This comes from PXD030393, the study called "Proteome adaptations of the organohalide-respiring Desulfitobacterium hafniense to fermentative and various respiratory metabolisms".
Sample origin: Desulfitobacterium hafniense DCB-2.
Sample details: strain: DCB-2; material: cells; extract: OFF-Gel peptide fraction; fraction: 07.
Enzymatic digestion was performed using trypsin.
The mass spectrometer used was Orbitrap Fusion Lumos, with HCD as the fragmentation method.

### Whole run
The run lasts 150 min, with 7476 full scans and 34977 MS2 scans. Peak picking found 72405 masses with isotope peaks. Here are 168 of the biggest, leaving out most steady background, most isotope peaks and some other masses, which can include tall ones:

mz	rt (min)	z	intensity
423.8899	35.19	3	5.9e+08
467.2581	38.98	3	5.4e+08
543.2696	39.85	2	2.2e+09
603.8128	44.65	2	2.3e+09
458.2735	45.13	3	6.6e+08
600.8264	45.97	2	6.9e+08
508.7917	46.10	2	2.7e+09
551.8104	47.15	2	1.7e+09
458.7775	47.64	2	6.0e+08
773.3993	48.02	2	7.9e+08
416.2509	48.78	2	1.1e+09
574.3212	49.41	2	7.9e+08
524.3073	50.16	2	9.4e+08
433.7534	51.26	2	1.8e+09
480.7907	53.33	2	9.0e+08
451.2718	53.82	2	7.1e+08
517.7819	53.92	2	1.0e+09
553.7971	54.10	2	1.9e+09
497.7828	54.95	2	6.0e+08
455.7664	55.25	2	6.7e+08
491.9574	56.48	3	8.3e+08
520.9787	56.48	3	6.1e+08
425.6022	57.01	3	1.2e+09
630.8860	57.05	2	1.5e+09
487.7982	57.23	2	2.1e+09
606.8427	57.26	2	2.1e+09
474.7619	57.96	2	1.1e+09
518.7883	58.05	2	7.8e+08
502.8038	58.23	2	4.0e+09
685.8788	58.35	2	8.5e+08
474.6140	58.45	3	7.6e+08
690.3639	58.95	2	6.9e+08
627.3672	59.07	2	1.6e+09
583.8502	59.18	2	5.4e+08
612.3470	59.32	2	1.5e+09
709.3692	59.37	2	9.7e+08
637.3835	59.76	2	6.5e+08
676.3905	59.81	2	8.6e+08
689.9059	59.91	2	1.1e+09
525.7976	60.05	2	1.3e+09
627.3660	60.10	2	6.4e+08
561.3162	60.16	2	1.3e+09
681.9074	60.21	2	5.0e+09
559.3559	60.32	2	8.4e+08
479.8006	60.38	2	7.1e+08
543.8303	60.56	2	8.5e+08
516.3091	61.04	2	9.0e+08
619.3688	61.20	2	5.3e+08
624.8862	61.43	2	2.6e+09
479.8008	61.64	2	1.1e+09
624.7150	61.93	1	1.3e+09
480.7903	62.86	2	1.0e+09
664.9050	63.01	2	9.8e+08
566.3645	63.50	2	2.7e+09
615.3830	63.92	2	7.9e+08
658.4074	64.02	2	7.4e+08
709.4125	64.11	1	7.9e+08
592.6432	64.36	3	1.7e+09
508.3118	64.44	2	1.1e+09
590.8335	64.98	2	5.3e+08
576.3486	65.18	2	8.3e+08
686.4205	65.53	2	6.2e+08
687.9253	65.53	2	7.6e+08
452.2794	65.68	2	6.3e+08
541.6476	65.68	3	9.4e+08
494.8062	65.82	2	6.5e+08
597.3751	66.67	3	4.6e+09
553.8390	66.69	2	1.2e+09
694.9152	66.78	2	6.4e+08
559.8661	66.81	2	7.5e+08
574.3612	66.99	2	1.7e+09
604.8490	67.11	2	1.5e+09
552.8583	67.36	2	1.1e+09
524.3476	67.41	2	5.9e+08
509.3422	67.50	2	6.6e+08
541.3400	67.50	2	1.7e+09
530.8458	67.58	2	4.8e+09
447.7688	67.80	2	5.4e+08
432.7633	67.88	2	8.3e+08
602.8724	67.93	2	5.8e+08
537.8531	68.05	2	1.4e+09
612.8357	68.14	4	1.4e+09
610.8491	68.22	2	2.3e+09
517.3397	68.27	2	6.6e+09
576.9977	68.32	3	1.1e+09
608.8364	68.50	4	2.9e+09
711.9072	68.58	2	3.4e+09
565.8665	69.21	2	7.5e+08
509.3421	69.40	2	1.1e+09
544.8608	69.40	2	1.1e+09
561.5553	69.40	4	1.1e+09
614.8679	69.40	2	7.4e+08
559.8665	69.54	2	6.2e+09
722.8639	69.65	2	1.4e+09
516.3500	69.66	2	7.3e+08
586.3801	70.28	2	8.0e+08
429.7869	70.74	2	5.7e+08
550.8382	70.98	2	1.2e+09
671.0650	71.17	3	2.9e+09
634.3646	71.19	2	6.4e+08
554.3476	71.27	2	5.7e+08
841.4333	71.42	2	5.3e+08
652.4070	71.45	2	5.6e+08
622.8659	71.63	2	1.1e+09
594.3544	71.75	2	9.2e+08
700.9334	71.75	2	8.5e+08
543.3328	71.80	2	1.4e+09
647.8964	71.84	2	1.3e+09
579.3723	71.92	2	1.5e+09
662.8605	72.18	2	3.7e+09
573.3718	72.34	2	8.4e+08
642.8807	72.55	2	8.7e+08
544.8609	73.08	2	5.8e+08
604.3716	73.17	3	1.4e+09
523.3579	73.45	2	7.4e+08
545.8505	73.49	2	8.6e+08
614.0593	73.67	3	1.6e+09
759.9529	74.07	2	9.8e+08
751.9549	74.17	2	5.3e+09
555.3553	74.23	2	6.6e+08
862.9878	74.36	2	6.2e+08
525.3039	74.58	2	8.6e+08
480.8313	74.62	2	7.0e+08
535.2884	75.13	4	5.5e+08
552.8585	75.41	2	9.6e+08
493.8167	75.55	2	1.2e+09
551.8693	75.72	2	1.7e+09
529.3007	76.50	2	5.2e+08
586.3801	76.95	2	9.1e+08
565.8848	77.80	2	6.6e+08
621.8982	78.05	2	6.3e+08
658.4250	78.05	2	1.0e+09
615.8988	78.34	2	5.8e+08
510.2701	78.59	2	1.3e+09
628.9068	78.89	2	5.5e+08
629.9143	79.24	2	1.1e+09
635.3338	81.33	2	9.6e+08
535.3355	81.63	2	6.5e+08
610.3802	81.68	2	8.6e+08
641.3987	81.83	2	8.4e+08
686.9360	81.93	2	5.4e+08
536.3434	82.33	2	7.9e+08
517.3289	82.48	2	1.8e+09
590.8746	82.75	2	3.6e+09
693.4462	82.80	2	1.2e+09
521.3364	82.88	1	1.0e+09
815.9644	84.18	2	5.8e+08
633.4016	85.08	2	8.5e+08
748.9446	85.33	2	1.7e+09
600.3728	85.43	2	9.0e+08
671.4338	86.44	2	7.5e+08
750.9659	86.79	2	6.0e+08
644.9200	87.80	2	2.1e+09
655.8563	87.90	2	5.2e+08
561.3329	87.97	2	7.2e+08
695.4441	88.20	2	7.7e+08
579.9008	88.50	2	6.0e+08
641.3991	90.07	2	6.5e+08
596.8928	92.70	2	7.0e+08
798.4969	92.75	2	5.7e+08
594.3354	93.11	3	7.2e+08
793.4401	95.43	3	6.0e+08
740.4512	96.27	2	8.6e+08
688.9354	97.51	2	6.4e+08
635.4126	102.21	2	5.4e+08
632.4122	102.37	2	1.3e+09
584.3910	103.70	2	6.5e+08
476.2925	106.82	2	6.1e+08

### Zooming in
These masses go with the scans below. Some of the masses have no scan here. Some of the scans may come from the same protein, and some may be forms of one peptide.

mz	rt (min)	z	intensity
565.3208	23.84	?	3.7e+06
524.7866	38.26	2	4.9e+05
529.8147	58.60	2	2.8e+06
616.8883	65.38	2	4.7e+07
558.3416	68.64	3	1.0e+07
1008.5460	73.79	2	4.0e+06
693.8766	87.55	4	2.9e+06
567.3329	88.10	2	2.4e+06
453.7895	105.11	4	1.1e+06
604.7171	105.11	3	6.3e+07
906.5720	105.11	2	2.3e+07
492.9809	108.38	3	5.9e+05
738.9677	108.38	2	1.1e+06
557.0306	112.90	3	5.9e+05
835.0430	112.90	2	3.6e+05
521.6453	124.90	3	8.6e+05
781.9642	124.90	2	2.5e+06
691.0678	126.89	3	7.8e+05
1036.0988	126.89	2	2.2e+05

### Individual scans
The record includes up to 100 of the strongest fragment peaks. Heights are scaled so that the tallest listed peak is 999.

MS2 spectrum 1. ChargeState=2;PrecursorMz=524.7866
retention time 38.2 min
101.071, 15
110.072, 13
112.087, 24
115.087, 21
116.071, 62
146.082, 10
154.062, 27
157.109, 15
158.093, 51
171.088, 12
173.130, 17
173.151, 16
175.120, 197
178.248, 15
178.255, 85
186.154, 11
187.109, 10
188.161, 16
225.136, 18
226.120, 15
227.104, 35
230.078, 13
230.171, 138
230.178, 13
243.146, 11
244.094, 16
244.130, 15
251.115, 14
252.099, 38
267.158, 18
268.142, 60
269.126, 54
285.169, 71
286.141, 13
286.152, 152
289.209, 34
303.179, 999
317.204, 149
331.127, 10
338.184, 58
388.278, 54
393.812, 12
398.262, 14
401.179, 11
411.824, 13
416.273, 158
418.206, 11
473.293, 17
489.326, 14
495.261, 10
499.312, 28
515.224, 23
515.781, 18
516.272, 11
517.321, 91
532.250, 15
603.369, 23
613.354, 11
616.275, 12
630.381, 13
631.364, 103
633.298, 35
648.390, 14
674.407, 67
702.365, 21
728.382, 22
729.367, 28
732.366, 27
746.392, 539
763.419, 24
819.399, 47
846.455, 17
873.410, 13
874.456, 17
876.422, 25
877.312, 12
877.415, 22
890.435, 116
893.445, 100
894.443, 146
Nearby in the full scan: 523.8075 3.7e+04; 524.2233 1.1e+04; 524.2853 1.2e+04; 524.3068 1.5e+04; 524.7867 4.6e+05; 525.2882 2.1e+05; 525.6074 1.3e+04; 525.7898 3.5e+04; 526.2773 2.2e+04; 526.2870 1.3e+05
Match: [TMT6plex]-SVTNDQR
Chance of being right: 99%
Runners-up: none
Explained peaks: 175.120 [y1+]; 303.179 [y2+]; 418.206 [y3+]; 532.250 [y4+]; 633.298 [y5+]; 732.366 [y6+]; 317.204 [b1+]; 416.273 [b2+]; 517.321 [b3+]; 631.364 [b4+]; 746.392 [b5+]; 874.456 [b6+]; 157.109 [y1-H2O+]; 158.093 [y1-NH3+]; 285.169 [y2-H2O+]; 286.152 [y2-NH3+]; 401.179 [y3-NH3+]; 515.224 [y4-NH3+]; 616.275 [y5-NH3+]; 398.262 [b2-H2O+]; 499.312 [b3-H2O+]; 613.354 [b4-H2O+]; 728.382 [b5-H2O+]; 729.367 [b5-NH3+]; 289.209 [a1+]; 388.278 [a2+]; 489.326 [a3+]; 603.369 [a4+]; 846.455 [a6+]; 515.781 [parent-H2O++]; 516.272 [parent-NH3++]; 230.078 [int(ND)]; 244.094 [int(DQ)]; 331.127 [int(TND)]; 101.071 [imm(Q)]; 112.087 [imm(R-NH3)]; 230.171 [intact tag]

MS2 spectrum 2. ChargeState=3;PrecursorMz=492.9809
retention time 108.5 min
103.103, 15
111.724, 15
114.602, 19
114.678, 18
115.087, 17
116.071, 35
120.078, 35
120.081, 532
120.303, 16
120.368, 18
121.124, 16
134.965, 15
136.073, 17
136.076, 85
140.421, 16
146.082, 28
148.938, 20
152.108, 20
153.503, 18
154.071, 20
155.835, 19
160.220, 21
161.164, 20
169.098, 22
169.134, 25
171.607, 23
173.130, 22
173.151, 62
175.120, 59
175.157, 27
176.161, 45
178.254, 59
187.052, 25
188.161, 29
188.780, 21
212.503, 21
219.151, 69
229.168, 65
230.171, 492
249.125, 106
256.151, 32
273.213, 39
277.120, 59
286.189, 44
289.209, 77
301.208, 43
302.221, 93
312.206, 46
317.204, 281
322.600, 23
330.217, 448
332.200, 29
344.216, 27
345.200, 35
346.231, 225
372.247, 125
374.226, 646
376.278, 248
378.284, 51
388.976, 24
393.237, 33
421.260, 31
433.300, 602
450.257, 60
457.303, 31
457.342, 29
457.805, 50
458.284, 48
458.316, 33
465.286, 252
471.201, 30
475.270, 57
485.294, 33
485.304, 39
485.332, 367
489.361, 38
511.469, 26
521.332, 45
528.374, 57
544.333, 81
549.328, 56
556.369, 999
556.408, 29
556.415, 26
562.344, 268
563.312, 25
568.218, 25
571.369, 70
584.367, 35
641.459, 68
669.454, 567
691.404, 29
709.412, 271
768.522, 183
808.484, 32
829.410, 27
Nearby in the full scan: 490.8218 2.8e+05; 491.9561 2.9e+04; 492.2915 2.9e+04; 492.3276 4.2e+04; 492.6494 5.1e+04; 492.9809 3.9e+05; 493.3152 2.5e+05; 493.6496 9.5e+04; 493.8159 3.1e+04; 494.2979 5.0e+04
Match: [TMT6plex]-AALAIVFEGK[TMT6plex]
Chance of being right: 99%
Runners-up: none
Explained peaks: 376.278 [y1+]; 433.300 [y2+]; 562.344 [y3+]; 709.412 [y4+]; 808.484 [y5+]; 301.208 [b1+]; 372.247 [b2+]; 485.332 [b3+]; 556.369 [b4+]; 669.454 [b5+]; 768.522 [b6+]; 544.333 [y3-H2O+]; 691.404 [y4-H2O+]; 273.213 [a1+]; 528.374 [a4+]; 641.459 [a5+]; 249.125 [int(FE-CO)]; 277.120 [int(FE)]; 120.081 [imm(F)]; 230.171 [intact tag]

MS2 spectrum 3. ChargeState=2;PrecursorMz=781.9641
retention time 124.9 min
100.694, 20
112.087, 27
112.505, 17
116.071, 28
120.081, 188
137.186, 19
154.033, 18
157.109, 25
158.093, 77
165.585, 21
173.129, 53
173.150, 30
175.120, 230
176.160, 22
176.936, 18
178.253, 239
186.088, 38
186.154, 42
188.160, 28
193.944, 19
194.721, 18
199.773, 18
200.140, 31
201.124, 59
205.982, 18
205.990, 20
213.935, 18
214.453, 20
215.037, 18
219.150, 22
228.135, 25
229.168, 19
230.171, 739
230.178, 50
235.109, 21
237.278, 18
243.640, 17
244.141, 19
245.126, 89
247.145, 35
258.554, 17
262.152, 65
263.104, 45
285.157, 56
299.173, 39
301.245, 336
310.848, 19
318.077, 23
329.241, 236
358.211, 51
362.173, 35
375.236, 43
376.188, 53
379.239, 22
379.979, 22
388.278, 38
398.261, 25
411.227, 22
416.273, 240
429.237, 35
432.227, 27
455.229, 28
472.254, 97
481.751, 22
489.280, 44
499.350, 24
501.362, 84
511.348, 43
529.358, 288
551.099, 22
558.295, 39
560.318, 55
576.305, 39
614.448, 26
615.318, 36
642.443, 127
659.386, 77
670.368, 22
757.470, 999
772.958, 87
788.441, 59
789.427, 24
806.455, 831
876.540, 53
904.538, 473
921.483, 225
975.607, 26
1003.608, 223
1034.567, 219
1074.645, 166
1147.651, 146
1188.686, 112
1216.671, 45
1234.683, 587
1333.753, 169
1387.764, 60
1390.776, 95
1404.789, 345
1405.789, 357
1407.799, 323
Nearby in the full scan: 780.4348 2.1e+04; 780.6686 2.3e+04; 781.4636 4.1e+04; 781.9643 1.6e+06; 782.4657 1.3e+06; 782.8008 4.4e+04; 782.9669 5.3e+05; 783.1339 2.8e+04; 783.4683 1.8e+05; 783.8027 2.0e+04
Match: [TMT6plex]-VSLIDFVANLSR
Chance of being right: 99%
Runners-up: none
Explained peaks: 175.120 [y1+]; 262.152 [y2+]; 375.236 [y3+]; 489.280 [y4+]; 560.318 [y5+]; 659.386 [y6+]; 806.455 [y7+]; 921.483 [y8+]; 1034.567 [y9+]; 1147.651 [y10+]; 1234.683 [y11+]; 329.241 [b1+]; 416.273 [b2+]; 529.358 [b3+]; 642.443 [b4+]; 757.470 [b5+]; 904.538 [b6+]; 1003.608 [b7+]; 1074.645 [b8+]; 1188.686 [b9+]; 157.109 [y1-H2O+]; 158.093 [y1-NH3+]; 244.141 [y2-H2O+]; 245.126 [y2-NH3+]; 358.211 [y3-NH3+]; 472.254 [y4-NH3+]; 788.441 [y7-H2O+]; 789.427 [y7-NH3+]; 1216.671 [y11-H2O+]; 398.261 [b2-H2O+]; 511.348 [b3-H2O+]; 301.245 [a1+]; 388.278 [a2+]; 501.362 [a3+]; 614.448 [a4+]; 876.540 [a6+]; 975.607 [a7+]; 772.958 [parent-H2O++]; 173.129 [int(SL-CO)]; 186.088 [int(AN)]; 200.140 [int(NL-CO)]; 201.124 [int(SL)]; 219.150 [int(FV-CO)]; 228.135 [int(NL)]; 235.109 [int(DF-CO)]; 247.145 [int(FV)]; 263.104 [int(DF)]; 285.157 [int(VAN)]; 299.173 [int(ANL)]; 362.173 [int(DFV)]; 376.188 [int(IDF)]; 429.237 [int(SLID)]; 432.227 [int(FVAN)]; 112.087 [imm(R-NH3)]; 120.081 [imm(F)]; 230.171 [intact tag]

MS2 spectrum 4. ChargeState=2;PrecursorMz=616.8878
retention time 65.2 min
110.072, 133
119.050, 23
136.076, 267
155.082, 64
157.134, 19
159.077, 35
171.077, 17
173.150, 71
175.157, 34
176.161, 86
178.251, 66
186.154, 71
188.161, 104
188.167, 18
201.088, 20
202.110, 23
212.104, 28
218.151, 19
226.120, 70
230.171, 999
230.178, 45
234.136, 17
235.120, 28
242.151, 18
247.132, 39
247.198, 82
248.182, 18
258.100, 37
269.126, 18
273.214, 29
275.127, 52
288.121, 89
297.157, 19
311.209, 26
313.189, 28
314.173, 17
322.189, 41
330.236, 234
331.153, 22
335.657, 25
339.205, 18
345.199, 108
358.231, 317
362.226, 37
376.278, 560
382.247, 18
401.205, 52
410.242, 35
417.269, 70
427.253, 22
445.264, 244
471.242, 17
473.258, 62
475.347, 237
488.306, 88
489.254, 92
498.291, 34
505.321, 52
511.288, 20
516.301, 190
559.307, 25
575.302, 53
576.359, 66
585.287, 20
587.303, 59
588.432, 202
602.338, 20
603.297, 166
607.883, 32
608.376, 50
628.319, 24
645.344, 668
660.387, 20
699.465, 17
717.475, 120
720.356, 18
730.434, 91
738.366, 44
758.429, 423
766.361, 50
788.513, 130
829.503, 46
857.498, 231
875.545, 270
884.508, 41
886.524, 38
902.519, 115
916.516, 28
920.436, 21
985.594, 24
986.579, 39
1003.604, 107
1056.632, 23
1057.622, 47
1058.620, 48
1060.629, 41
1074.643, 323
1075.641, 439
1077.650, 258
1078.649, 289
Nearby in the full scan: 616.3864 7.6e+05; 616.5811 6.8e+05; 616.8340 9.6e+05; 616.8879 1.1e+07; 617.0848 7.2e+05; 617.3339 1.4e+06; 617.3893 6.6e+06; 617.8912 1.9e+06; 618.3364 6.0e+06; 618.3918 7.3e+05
Match: [TMT6plex]-QSAELVK[TMT6plex]
Chance of being right: 99%
Runners-up: none
Explained peaks: 376.278 [y1+]; 475.347 [y2+]; 588.432 [y3+]; 717.475 [y4+]; 788.513 [y5+]; 875.545 [y6+]; 358.231 [b1+]; 445.264 [b2+]; 516.301 [b3+]; 645.344 [b4+]; 758.429 [b5+]; 857.498 [b6+]; 699.465 [y4-H2O+]; 427.253 [b2-H2O+]; 498.291 [b3-H2O+]; 628.319 [b4-NH3+]; 330.236 [a1+]; 417.269 [a2+]; 488.306 [a3+]; 730.434 [a5+]; 829.503 [a6+]; 607.883 [parent-H2O++]; 608.376 [parent-NH3++]; 159.077 [int(SA)]; 201.088 [int(AE)]; 288.121 [int(SAE)]; 314.173 [int(AEL)]; 401.205 [int(SAEL)]; 230.171 [intact tag]

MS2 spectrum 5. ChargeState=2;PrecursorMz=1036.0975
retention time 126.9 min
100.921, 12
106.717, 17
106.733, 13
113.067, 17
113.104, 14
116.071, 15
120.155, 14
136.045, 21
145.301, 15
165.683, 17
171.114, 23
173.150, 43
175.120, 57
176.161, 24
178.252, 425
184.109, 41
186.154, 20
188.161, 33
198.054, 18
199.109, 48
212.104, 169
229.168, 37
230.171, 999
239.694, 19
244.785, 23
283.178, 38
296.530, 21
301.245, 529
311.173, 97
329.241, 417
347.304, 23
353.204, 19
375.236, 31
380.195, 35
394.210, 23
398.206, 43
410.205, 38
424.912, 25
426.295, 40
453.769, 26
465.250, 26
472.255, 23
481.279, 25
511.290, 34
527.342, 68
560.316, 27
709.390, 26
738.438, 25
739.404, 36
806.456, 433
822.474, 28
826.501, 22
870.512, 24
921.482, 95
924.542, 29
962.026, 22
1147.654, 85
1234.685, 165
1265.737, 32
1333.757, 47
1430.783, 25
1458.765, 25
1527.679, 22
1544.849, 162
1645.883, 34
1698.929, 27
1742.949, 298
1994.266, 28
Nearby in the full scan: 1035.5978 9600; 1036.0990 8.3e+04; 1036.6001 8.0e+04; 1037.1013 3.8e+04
Compared with scan 3, the neutral mass is about 508.27 Da heavier. Recurring here: scan 3's b1+, y1+, y3+, y5+, y7+, y8+, y10+ and y11+. Shifted by that mass: that scan's b2+ to 924.542 (b7+ here), b5+ to 1265.737 (b10+ here).
Match: [TMT6plex]-VPTPNVSLIDFVANLSR
Chance of being right: 99%
Runners-up: none
Explained peaks: 175.120 [y1+]; 375.236 [y3+]; 560.316 [y5+]; 806.456 [y7+]; 921.482 [y8+]; 1147.654 [y10+]; 1234.685 [y11+]; 1333.757 [y12+]; 1544.849 [y14+]; 1742.949 [y16+]; 329.241 [b1+]; 426.295 [b2+]; 527.342 [b3+]; 738.438 [b5+]; 924.542 [b7+]; 1265.737 [b10+]; 472.255 [y4-NH3+]; 1430.783 [y13-NH3+]; 301.245 [a1+]; 171.114 [int(VA)]; 184.109 [int(PN-CO)]; 199.109 [int(PT)]; 212.104 [int(PN)]; 311.173 [int(PNV)]; 398.206 [int(PNVS)]; 410.205 [int(PTPN)]; 511.290 [int(PNVSL)]; 230.171 [intact tag]

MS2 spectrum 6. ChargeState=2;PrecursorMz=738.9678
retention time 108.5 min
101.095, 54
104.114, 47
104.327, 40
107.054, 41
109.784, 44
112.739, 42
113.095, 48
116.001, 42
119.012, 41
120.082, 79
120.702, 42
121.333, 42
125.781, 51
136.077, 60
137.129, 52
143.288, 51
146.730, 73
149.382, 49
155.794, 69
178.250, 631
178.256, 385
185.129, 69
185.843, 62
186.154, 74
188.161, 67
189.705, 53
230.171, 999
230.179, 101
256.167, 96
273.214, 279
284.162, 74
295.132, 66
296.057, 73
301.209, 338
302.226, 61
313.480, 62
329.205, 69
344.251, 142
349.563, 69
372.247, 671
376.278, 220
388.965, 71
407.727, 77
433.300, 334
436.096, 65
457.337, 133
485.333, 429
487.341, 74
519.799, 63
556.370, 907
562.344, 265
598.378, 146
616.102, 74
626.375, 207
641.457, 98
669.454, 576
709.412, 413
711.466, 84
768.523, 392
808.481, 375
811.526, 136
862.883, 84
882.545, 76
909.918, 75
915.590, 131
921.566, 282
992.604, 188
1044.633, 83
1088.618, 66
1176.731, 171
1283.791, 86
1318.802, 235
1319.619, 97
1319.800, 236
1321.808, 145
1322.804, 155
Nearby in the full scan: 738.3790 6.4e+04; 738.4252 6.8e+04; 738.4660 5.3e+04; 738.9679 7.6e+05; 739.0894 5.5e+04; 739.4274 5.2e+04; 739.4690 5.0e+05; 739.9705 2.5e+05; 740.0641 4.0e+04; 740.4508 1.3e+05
Same neutral mass as scan 2, in a different charge state and at about the same time. The peaks in common include scan 2's b4+, b5+, b6+, y1+, y2+, y3+, y4+ and y5+.
Match: [TMT6plex]-AALAIVFEGK[TMT6plex]
Chance of being right: 99%
Runners-up: none
Explained peaks: 376.278 [y1+]; 433.300 [y2+]; 562.344 [y3+]; 709.412 [y4+]; 808.481 [y5+]; 921.566 [y6+]; 992.604 [y7+]; 1176.731 [y9+]; 301.209 [b1+]; 372.247 [b2+]; 485.333 [b3+]; 556.370 [b4+]; 669.454 [b5+]; 768.523 [b6+]; 915.590 [b7+]; 1044.633 [b8+]; 273.214 [a1+]; 344.251 [a2+]; 457.337 [a3+]; 641.457 [a5+]; 185.129 [int(AL)]; 256.167 [int(ALA)]; 120.082 [imm(F)]; 230.171 [intact tag]

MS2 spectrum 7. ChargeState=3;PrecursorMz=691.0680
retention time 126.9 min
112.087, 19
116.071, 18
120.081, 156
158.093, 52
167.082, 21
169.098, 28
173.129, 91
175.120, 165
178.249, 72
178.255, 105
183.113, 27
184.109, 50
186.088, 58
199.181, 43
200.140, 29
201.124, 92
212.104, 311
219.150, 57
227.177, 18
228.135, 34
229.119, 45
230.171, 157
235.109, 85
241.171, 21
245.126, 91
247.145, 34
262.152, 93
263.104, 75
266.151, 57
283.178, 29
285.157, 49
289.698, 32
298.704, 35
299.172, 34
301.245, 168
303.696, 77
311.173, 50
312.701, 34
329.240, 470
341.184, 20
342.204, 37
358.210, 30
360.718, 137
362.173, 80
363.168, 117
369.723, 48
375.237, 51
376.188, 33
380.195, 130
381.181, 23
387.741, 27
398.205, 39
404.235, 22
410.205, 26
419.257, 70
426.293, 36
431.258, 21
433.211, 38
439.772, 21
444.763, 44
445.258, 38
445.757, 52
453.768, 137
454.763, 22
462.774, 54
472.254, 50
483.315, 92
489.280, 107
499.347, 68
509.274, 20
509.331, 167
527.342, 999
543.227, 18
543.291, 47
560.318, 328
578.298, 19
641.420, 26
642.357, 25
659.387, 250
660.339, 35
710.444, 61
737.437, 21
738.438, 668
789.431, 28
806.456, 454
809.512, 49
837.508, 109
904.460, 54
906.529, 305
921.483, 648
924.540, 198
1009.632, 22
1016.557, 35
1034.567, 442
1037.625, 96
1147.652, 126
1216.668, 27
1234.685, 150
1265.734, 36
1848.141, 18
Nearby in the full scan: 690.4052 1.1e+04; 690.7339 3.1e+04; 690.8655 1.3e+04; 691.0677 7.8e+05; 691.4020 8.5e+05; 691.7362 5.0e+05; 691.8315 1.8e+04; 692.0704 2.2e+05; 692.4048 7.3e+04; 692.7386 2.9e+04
Same neutral mass as scan 5, at another charge and at about the same time. Recurring here: that scan's b10+, y1+, y3+, y5+, y7+, y8+, y10+ and y11+.
Match: [TMT6plex]-VPTPNVSLIDFVANLSR
Chance of being right: 99%
Runners-up: none
Explained peaks: 175.120 [y1+]; 262.152 [y2+]; 375.237 [y3+]; 489.280 [y4+]; 560.318 [y5+]; 659.387 [y6+]; 806.456 [y7+]; 921.483 [y8+]; 1034.567 [y9+]; 1147.652 [y10+]; 1234.685 [y11+]; 329.240 [b1+]; 426.293 [b2+]; 527.342 [b3+]; 738.438 [b5+]; 837.508 [b6+]; 924.540 [b7+]; 1037.625 [b8+]; 1265.734 [b10+]; 158.093 [y1-NH3+]; 245.126 [y2-NH3+]; 358.210 [y3-NH3+]; 472.254 [y4-NH3+]; 543.291 [y5-NH3+]; 642.357 [y6-NH3+]; 789.431 [y7-NH3+]; 904.460 [y8-NH3+]; 1016.557 [y9-H2O+]; 509.274 [y9-NH3++]; 1216.668 [y11-H2O+]; 509.331 [b3-H2O+]; 906.529 [b7-H2O+]; 301.245 [a1+]; 499.347 [a3+]; 710.444 [a5+]; 809.512 [a6+]; 1009.632 [a8+]; 173.129 [int(SL-CO)]; 183.113 [int(SL-H2O)]; 184.109 [int(PN-CO)]; 186.088 [int(AN)]; 199.181 [int(LI-CO)]; 200.140 [int(NL-CO)]; 201.124 [int(SL)]; 212.104 [int(PN)]; 219.150 [int(FV-CO)]; 227.177 [int(LI)]; 228.135 [int(NL)]; 229.119 [int(ID)]; 235.109 [int(DF-CO)]; 247.145 [int(FV)]; 263.104 [int(DF)]; 285.157 [int(VAN)]; 299.172 [int(ANL)]; 311.173 [int(PNV)]; 342.204 [int(LID)]; 362.173 [int(DFV)]; 376.188 [int(IDF)]; 398.205 [int(PNVS)]; 410.205 [int(PTPN)]; 433.211 [int(DFVA)]; 112.087 [imm(R-NH3)]; 120.081 [imm(F)]; 230.171 [intact tag]

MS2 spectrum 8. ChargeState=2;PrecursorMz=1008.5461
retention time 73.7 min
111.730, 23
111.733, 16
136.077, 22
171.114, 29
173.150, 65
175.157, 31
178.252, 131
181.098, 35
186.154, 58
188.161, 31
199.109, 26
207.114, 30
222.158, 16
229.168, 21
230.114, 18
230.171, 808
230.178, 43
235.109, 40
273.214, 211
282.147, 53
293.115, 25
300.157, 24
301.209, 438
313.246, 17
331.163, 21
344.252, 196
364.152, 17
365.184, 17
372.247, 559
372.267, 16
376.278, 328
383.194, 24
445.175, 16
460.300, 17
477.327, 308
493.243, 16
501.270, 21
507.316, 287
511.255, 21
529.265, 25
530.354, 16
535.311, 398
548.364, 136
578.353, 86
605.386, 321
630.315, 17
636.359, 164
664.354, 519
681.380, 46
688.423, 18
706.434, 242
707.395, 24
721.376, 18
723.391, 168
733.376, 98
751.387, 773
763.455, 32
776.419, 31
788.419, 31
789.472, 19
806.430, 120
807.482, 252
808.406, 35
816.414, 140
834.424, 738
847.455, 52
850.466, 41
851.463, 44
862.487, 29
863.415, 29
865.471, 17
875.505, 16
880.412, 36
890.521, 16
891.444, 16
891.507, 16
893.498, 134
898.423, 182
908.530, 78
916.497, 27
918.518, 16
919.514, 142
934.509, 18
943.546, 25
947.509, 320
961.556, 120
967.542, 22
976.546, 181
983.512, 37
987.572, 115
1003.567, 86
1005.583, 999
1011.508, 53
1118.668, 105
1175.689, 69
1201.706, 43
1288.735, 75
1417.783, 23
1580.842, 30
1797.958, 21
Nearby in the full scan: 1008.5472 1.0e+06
Match: [TMT6plex]-AAYESM[Oxidation]IPTTTGATK[TMT6plex]
Chance of being right: 99%
Runners-up: none
Explained peaks: 376.278 [y1+]; 477.327 [y2+]; 548.364 [y3+]; 605.386 [y4+]; 706.434 [y5+]; 807.482 [y6+]; 908.530 [y7+]; 1005.583 [y8+]; 1118.668 [y9+]; 301.209 [b1+]; 372.247 [b2+]; 535.311 [b3+]; 664.354 [b4+]; 751.387 [b5+]; 898.423 [b6+]; 1011.508 [b7+]; 460.300 [y2-NH3+]; 530.354 [y3-H2O+]; 688.423 [y5-H2O+]; 789.472 [y6-H2O+]; 890.521 [y7-H2O+]; 891.507 [y7-NH3+]; 987.572 [y8-H2O+]; 1201.706 [y10-CH4SO+]; 1288.735 [y11-CH4SO+]; 1417.783 [y12-CH4SO+]; 1580.842 [y13-CH4SO+]; 733.376 [b5-H2O+]; 834.424 [b6-CH4SO+]; 880.412 [b6-H2O+]; 947.509 [b7-CH4SO+]; 273.214 [a1+]; 344.252 [a2+]; 507.316 [a3+]; 636.359 [a4+]; 723.391 [a5+]; 983.512 [a7+]; 976.546 [parent-CH4SO++]; 171.114 [int(PT-CO)]; 181.098 [int(PT-H2O)]; 199.109 [int(PT)]; 207.114 [int(AY-CO)]; 230.114 [int(TGA)]; 235.109 [int(AY)]; 282.147 [int(PTT-H2O)]; 293.115 [int(YE)]; 300.157 [int(PTT)]; 331.163 [int(TTGA)]; 364.152 [int(AYE)]; 529.265 [int(PTTTGA)]; 136.077 [imm(Y)]; 230.171 [intact tag]

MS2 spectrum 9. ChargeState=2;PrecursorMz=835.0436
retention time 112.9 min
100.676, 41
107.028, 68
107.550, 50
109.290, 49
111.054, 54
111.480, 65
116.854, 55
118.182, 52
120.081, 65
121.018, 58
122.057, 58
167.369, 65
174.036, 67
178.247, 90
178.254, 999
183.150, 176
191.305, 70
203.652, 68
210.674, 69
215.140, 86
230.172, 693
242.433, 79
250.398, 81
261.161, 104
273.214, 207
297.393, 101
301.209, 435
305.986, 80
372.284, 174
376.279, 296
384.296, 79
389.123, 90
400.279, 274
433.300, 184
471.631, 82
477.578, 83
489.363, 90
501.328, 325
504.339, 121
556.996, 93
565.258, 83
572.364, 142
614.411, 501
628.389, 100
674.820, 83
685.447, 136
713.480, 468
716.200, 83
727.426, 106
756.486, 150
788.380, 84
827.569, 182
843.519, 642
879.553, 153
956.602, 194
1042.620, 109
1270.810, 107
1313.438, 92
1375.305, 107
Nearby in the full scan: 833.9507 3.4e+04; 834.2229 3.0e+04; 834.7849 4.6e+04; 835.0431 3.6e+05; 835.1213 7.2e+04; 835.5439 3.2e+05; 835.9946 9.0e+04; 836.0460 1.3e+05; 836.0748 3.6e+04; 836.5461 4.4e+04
Match: [TMT6plex]-AVTLVIPELAGK[TMT6plex]
Chance of being right: 99%
Runners-up: none
Explained peaks: 376.279 [y1+]; 433.300 [y2+]; 504.339 [y3+]; 843.519 [y6+]; 956.602 [y7+]; 301.209 [b1+]; 400.279 [b2+]; 501.328 [b3+]; 614.411 [b4+]; 713.480 [b5+]; 273.214 [a1+]; 372.284 [a2+]; 215.140 [int(TL)]; 230.172 [intact tag]

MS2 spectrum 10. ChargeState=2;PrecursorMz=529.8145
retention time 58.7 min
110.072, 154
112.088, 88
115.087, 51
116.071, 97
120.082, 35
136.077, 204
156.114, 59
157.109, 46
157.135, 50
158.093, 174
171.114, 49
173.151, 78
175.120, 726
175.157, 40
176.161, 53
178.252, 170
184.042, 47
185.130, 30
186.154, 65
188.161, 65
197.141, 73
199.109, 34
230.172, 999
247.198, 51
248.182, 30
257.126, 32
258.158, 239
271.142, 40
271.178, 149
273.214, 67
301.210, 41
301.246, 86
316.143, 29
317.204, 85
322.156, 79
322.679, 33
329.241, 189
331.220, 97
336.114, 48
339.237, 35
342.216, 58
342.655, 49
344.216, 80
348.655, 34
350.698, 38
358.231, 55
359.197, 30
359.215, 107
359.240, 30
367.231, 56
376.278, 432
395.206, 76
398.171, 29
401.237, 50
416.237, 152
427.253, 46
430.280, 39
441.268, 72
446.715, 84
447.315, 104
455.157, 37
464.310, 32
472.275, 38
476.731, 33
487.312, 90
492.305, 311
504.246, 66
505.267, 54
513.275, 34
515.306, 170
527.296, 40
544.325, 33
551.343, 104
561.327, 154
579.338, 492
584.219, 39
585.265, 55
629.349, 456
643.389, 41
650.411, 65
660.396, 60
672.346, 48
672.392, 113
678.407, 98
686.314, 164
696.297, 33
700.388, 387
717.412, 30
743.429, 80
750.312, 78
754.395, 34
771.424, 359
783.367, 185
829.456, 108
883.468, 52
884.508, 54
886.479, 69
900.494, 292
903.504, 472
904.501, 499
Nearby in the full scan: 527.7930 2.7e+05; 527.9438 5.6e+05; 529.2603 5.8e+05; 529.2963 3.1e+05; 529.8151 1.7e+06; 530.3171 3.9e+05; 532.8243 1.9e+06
Match: [TMT6plex]-EGVNAALR
Chance of being right: 99%
Runners-up: none
Explained peaks: 175.120 [y1+]; 359.240 [y3+]; 430.280 [y4+]; 544.325 [y5+]; 643.389 [y6+]; 359.215 [b1+]; 416.237 [b2+]; 515.306 [b3+]; 629.349 [b4+]; 700.388 [b5+]; 771.424 [b6+]; 884.508 [b7+]; 157.109 [y1-H2O+]; 158.093 [y1-NH3+]; 271.178 [y2-NH3+]; 342.216 [y3-NH3+]; 527.296 [y5-NH3+]; 754.395 [b6-NH3+]; 331.220 [a1+]; 487.312 [a3+]; 672.392 [a5+]; 743.429 [a6+]; 257.126 [int(NAA)]; 271.142 [int(GVN)]; 112.088 [imm(R-NH3)]; 230.172 [intact tag]

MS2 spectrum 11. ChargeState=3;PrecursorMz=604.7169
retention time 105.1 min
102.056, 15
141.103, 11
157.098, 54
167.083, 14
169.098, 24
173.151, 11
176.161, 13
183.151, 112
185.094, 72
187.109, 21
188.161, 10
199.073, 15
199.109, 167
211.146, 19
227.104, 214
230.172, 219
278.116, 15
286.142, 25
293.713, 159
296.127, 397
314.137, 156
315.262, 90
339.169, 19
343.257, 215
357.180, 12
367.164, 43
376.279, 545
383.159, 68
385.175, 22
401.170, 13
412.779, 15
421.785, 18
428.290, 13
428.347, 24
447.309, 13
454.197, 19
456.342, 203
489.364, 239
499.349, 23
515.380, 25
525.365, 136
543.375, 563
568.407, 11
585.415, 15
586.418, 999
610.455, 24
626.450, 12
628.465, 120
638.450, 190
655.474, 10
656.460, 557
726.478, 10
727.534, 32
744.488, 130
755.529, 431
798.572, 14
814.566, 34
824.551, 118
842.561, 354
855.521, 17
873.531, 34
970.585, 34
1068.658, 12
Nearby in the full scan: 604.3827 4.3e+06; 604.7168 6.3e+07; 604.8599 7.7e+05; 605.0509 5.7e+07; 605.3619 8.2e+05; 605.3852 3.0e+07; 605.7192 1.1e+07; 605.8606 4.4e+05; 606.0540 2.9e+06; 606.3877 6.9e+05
Match: [TMT6plex]-IISIVSPESAPIK[TMT6plex]
Chance of being right: 99%
Runners-up: none
Explained peaks: 376.279 [y1+]; 489.364 [y2+]; 586.418 [y3+]; 293.713 [y3++]; 744.488 [y5+]; 873.531 [y6+]; 970.585 [y7+]; 343.257 [b1+]; 456.342 [b2+]; 543.375 [b3+]; 656.460 [b4+]; 755.529 [b5+]; 842.561 [b6+]; 1068.658 [b8+]; 568.407 [y3-H2O+]; 726.478 [y5-H2O+]; 855.521 [y6-H2O+]; 525.365 [b3-H2O+]; 638.450 [b4-H2O+]; 824.551 [b6-H2O+]; 315.262 [a1+]; 428.347 [a2+]; 515.380 [a3+]; 628.465 [a4+]; 727.534 [a5+]; 814.566 [a6+]; 141.103 [int(AP-CO)]; 157.098 [int(SP-CO)]; 167.083 [int(SP-H2O)]; 169.098 [int(AP)]; 183.151 [int(PI-CO)]; 185.094 [int(SP)]; 187.109 [int(VS)]; 199.109 [int(PE-CO)]; 211.146 [int(PI)]; 227.104 [int(PE)]; 296.127 [int(SPE-H2O)]; 314.137 [int(SPE)]; 385.175 [int(PESA)]; 401.170 [int(SPES)]; 102.056 [imm(E)]; 230.172 [intact tag]

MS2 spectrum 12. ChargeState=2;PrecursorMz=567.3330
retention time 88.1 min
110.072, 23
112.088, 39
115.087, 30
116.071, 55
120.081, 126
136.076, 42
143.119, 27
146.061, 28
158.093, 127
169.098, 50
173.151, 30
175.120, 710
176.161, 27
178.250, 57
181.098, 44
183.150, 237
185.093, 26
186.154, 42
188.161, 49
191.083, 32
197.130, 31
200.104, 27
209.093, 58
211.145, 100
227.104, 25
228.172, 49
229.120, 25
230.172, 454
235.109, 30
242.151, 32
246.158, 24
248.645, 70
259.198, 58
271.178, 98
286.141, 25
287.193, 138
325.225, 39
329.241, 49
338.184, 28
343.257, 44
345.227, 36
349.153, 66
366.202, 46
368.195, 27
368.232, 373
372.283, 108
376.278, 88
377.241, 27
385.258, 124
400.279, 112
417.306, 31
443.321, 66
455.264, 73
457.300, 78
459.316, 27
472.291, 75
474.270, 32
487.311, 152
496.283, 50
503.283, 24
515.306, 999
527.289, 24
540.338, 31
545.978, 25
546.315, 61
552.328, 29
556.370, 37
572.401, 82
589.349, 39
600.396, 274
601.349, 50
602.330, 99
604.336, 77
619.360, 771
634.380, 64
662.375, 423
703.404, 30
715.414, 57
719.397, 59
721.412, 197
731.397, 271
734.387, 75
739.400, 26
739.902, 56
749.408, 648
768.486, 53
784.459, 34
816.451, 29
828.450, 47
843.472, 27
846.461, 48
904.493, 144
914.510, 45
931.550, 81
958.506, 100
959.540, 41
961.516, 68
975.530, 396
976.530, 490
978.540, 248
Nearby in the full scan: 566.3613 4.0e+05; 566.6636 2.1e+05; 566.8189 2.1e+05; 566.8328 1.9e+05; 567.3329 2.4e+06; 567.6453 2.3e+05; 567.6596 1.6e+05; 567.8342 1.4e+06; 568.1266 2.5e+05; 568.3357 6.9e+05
Match: [TMT6plex]-GLDFSPIR
Chance of being right: 99%
Runners-up: none
Explained peaks: 175.120 [y1+]; 385.258 [y3+]; 472.291 [y4+]; 619.360 [y5+]; 734.387 [y6+]; 287.193 [b1+]; 400.279 [b2+]; 515.306 [b3+]; 662.375 [b4+]; 749.408 [b5+]; 846.461 [b6+]; 959.540 [b7+]; 158.093 [y1-NH3+]; 271.178 [y2-NH3+]; 368.232 [y3-NH3+]; 455.264 [y4-NH3+]; 601.349 [y5-H2O+]; 602.330 [y5-NH3+]; 731.397 [b5-H2O+]; 828.450 [b6-H2O+]; 259.198 [a1+]; 372.283 [a2+]; 487.311 [a3+]; 634.380 [a4+]; 721.412 [a5+]; 931.550 [a7+]; 183.150 [int(PI-CO)]; 185.093 [int(SP)]; 211.145 [int(PI)]; 229.120 [int(LD)]; 235.109 [int(FS)]; 112.088 [imm(R-NH3)]; 120.081 [imm(F)]; 230.172 [intact tag]

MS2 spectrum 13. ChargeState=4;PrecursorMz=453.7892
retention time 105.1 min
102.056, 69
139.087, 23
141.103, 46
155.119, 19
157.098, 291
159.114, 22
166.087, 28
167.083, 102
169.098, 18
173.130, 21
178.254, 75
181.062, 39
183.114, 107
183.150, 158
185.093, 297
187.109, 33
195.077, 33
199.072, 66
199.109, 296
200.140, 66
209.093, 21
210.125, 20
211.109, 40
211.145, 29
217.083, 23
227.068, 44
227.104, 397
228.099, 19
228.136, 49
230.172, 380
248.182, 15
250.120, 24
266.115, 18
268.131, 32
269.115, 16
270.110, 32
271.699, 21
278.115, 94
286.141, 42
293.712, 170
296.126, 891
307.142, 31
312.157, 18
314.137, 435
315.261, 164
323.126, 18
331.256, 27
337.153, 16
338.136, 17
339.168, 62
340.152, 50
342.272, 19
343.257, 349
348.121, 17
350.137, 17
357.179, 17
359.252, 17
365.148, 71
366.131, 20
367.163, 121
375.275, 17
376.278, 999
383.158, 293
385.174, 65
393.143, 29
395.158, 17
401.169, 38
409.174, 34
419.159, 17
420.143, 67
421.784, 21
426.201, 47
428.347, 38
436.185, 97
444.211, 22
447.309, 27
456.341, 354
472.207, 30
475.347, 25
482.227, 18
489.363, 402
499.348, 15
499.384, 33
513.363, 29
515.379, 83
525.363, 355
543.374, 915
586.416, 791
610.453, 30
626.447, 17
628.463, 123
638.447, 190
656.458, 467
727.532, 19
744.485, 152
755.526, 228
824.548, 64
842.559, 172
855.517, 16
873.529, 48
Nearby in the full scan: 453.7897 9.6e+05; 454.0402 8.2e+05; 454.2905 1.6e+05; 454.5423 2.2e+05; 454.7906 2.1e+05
Same neutral mass as scan 11, at another charge and at about the same time. The peaks in common include scan 11's b5+, b6+, y1+, y2+, y3+, y3++, y5+ and y6+.
Match: [TMT6plex]-IISIVSPESAPIK[TMT6plex]
Chance of being right: 99%
Runners-up: none
Explained peaks: 376.278 [y1+]; 489.363 [y2+]; 586.416 [y3+]; 293.712 [y3++]; 744.485 [y5+]; 873.529 [y6+]; 343.257 [b1+]; 456.341 [b2+]; 543.374 [b3+]; 656.458 [b4+]; 755.526 [b5+]; 842.559 [b6+]; 359.252 [y1-NH3+]; 855.517 [y6-H2O+]; 525.363 [b3-H2O+]; 638.447 [b4-H2O+]; 824.548 [b6-H2O+]; 315.261 [a1+]; 428.347 [a2+]; 515.379 [a3+]; 628.463 [a4+]; 727.532 [a5+]; 141.103 [int(AP-CO)]; 157.098 [int(SP-CO)]; 159.114 [int(VS-CO)]; 167.083 [int(SP-H2O)]; 169.098 [int(AP)]; 183.150 [int(PI-CO)]; 185.093 [int(SP)]; 187.109 [int(VS)]; 199.072 [int(ES-H2O)]; 199.109 [int(PE-CO)]; 209.093 [int(PE-H2O)]; 211.145 [int(PI)]; 217.083 [int(ES)]; 227.104 [int(PE)]; 296.126 [int(SPE-H2O)]; 314.137 [int(SPE)]; 385.174 [int(PESA)]; 401.169 [int(SPES)]; 482.227 [int(PESAP)]; 102.056 [imm(E)]; 230.172 [intact tag]

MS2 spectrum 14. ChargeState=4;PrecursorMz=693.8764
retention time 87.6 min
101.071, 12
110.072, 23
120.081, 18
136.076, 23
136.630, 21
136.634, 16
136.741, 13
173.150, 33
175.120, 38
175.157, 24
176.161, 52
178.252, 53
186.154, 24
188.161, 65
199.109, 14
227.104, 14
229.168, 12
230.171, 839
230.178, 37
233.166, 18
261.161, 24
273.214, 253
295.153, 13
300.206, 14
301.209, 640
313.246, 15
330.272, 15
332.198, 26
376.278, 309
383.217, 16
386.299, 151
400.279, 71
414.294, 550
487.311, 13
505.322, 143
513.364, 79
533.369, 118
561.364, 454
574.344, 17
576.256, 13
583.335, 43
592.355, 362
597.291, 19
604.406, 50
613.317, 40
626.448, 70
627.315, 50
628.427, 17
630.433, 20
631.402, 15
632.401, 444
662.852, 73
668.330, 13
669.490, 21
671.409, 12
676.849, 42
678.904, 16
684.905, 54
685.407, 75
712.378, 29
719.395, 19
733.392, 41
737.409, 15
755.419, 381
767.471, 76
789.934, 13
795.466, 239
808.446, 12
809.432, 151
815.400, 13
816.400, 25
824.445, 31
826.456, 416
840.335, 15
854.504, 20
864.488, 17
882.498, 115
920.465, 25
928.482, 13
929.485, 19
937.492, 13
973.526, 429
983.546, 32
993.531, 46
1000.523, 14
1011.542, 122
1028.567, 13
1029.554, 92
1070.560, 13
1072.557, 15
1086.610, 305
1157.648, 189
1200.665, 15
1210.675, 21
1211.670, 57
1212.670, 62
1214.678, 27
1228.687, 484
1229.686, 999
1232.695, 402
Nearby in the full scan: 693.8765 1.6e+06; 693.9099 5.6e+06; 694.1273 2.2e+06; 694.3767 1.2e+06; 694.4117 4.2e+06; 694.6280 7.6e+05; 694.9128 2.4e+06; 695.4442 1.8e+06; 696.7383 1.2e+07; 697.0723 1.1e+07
Match: [TMT6plex]-AVIIC[Trioxidation]DSHHVILSAVQPETVAHR
Chance of being right: 85%
Runners-up: none
Explained peaks: 175.120 [y1+]; 383.217 [y3+]; 583.335 [y5+]; 712.378 [y6+]; 809.432 [y7+]; 937.492 [y8+]; 301.209 [b1+]; 400.279 [b2+]; 513.364 [b3+]; 626.448 [b4+]; 627.315 [b9++]; 676.849 [b10++]; 733.392 [b11++]; 789.934 [b12++]; 295.153 [y2-NH3+]; 920.465 [y8-NH3+]; 824.445 [b13-H2O++]; 973.526 [b16-H2O++]; 273.214 [a1+]; 101.071 [imm(Q)]; 110.072 [imm(H)]; 230.171 [intact tag]

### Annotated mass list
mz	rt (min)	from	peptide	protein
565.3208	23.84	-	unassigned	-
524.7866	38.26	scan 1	[TMT6plex]-SVTNDQR	Glyceraldehyde-3-phosphate dehydrogenase (B8FWG9)
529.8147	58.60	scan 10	[TMT6plex]-EGVNAALR	a variant or close relative of Glyceraldehyde-3-phosphate dehydrogenase (B8FWG9)
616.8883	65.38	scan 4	[TMT6plex]-QSAELVK[TMT6plex]	TraB family protein (B8FW80)
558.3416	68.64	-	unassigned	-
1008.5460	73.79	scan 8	[TMT6plex]-AAYESM[Oxidation]IPTTTGATK[TMT6plex]	Glyceraldehyde-3-phosphate dehydrogenase (B8FWG9)
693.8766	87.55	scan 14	[TMT6plex]-AVIIC[Trioxidation]DSHHVILSAVQPETVAHR	Dhaf_3895
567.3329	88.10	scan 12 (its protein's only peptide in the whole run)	[TMT6plex]-GLDFSPIR	Hemolysin A (B8FQ44) (rests on one peptide)
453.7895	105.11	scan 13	[TMT6plex]-IISIVSPESAPIK[TMT6plex]	Dhaf_3895
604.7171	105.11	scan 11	[TMT6plex]-IISIVSPESAPIK[TMT6plex]	Dhaf_3895
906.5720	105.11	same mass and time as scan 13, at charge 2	[TMT6plex]-IISIVSPESAPIK[TMT6plex]	Dhaf_3895
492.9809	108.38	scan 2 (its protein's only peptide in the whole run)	[TMT6plex]-AALAIVFEGK[TMT6plex]	Uncharacterized protein (B8FRZ1) (rests on one peptide)
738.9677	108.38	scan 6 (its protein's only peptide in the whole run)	[TMT6plex]-AALAIVFEGK[TMT6plex]	Uncharacterized protein (B8FRZ1) (rests on one peptide)
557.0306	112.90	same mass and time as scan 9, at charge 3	[TMT6plex]-AVTLVIPELAGK[TMT6plex]	a variant or close relative of Glyceraldehyde-3-phosphate dehydrogenase (B8FWG9)
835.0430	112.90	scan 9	[TMT6plex]-AVTLVIPELAGK[TMT6plex]	a variant or close relative of Glyceraldehyde-3-phosphate dehydrogenase (B8FWG9)
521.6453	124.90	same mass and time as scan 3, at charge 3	[TMT6plex]-VSLIDFVANLSR	Glyceraldehyde-3-phosphate dehydrogenase (B8FWG9)
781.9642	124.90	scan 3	[TMT6plex]-VSLIDFVANLSR	Glyceraldehyde-3-phosphate dehydrogenase (B8FWG9)
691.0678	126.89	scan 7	[TMT6plex]-VPTPNVSLIDFVANLSR	Glyceraldehyde-3-phosphate dehydrogenase (B8FWG9)
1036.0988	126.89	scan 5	[TMT6plex]-VPTPNVSLIDFVANLSR	Glyceraldehyde-3-phosphate dehydrogenase (B8FWG9)

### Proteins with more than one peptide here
- Scans 1, 3, 5, 7, 8, 9 and 10: 6 peptides of Glyceraldehyde-3-phosphate dehydrogenase (Dhaf_2756, B8FWG9) or of its close relatives.
- Scans 11, 13 and 14: 2 peptides of Putative regulatory protein Dhaf_3895 (Dhaf_3895, B8FSC3). These scans cover residues 19-31 and 54-76 of its 91 residues.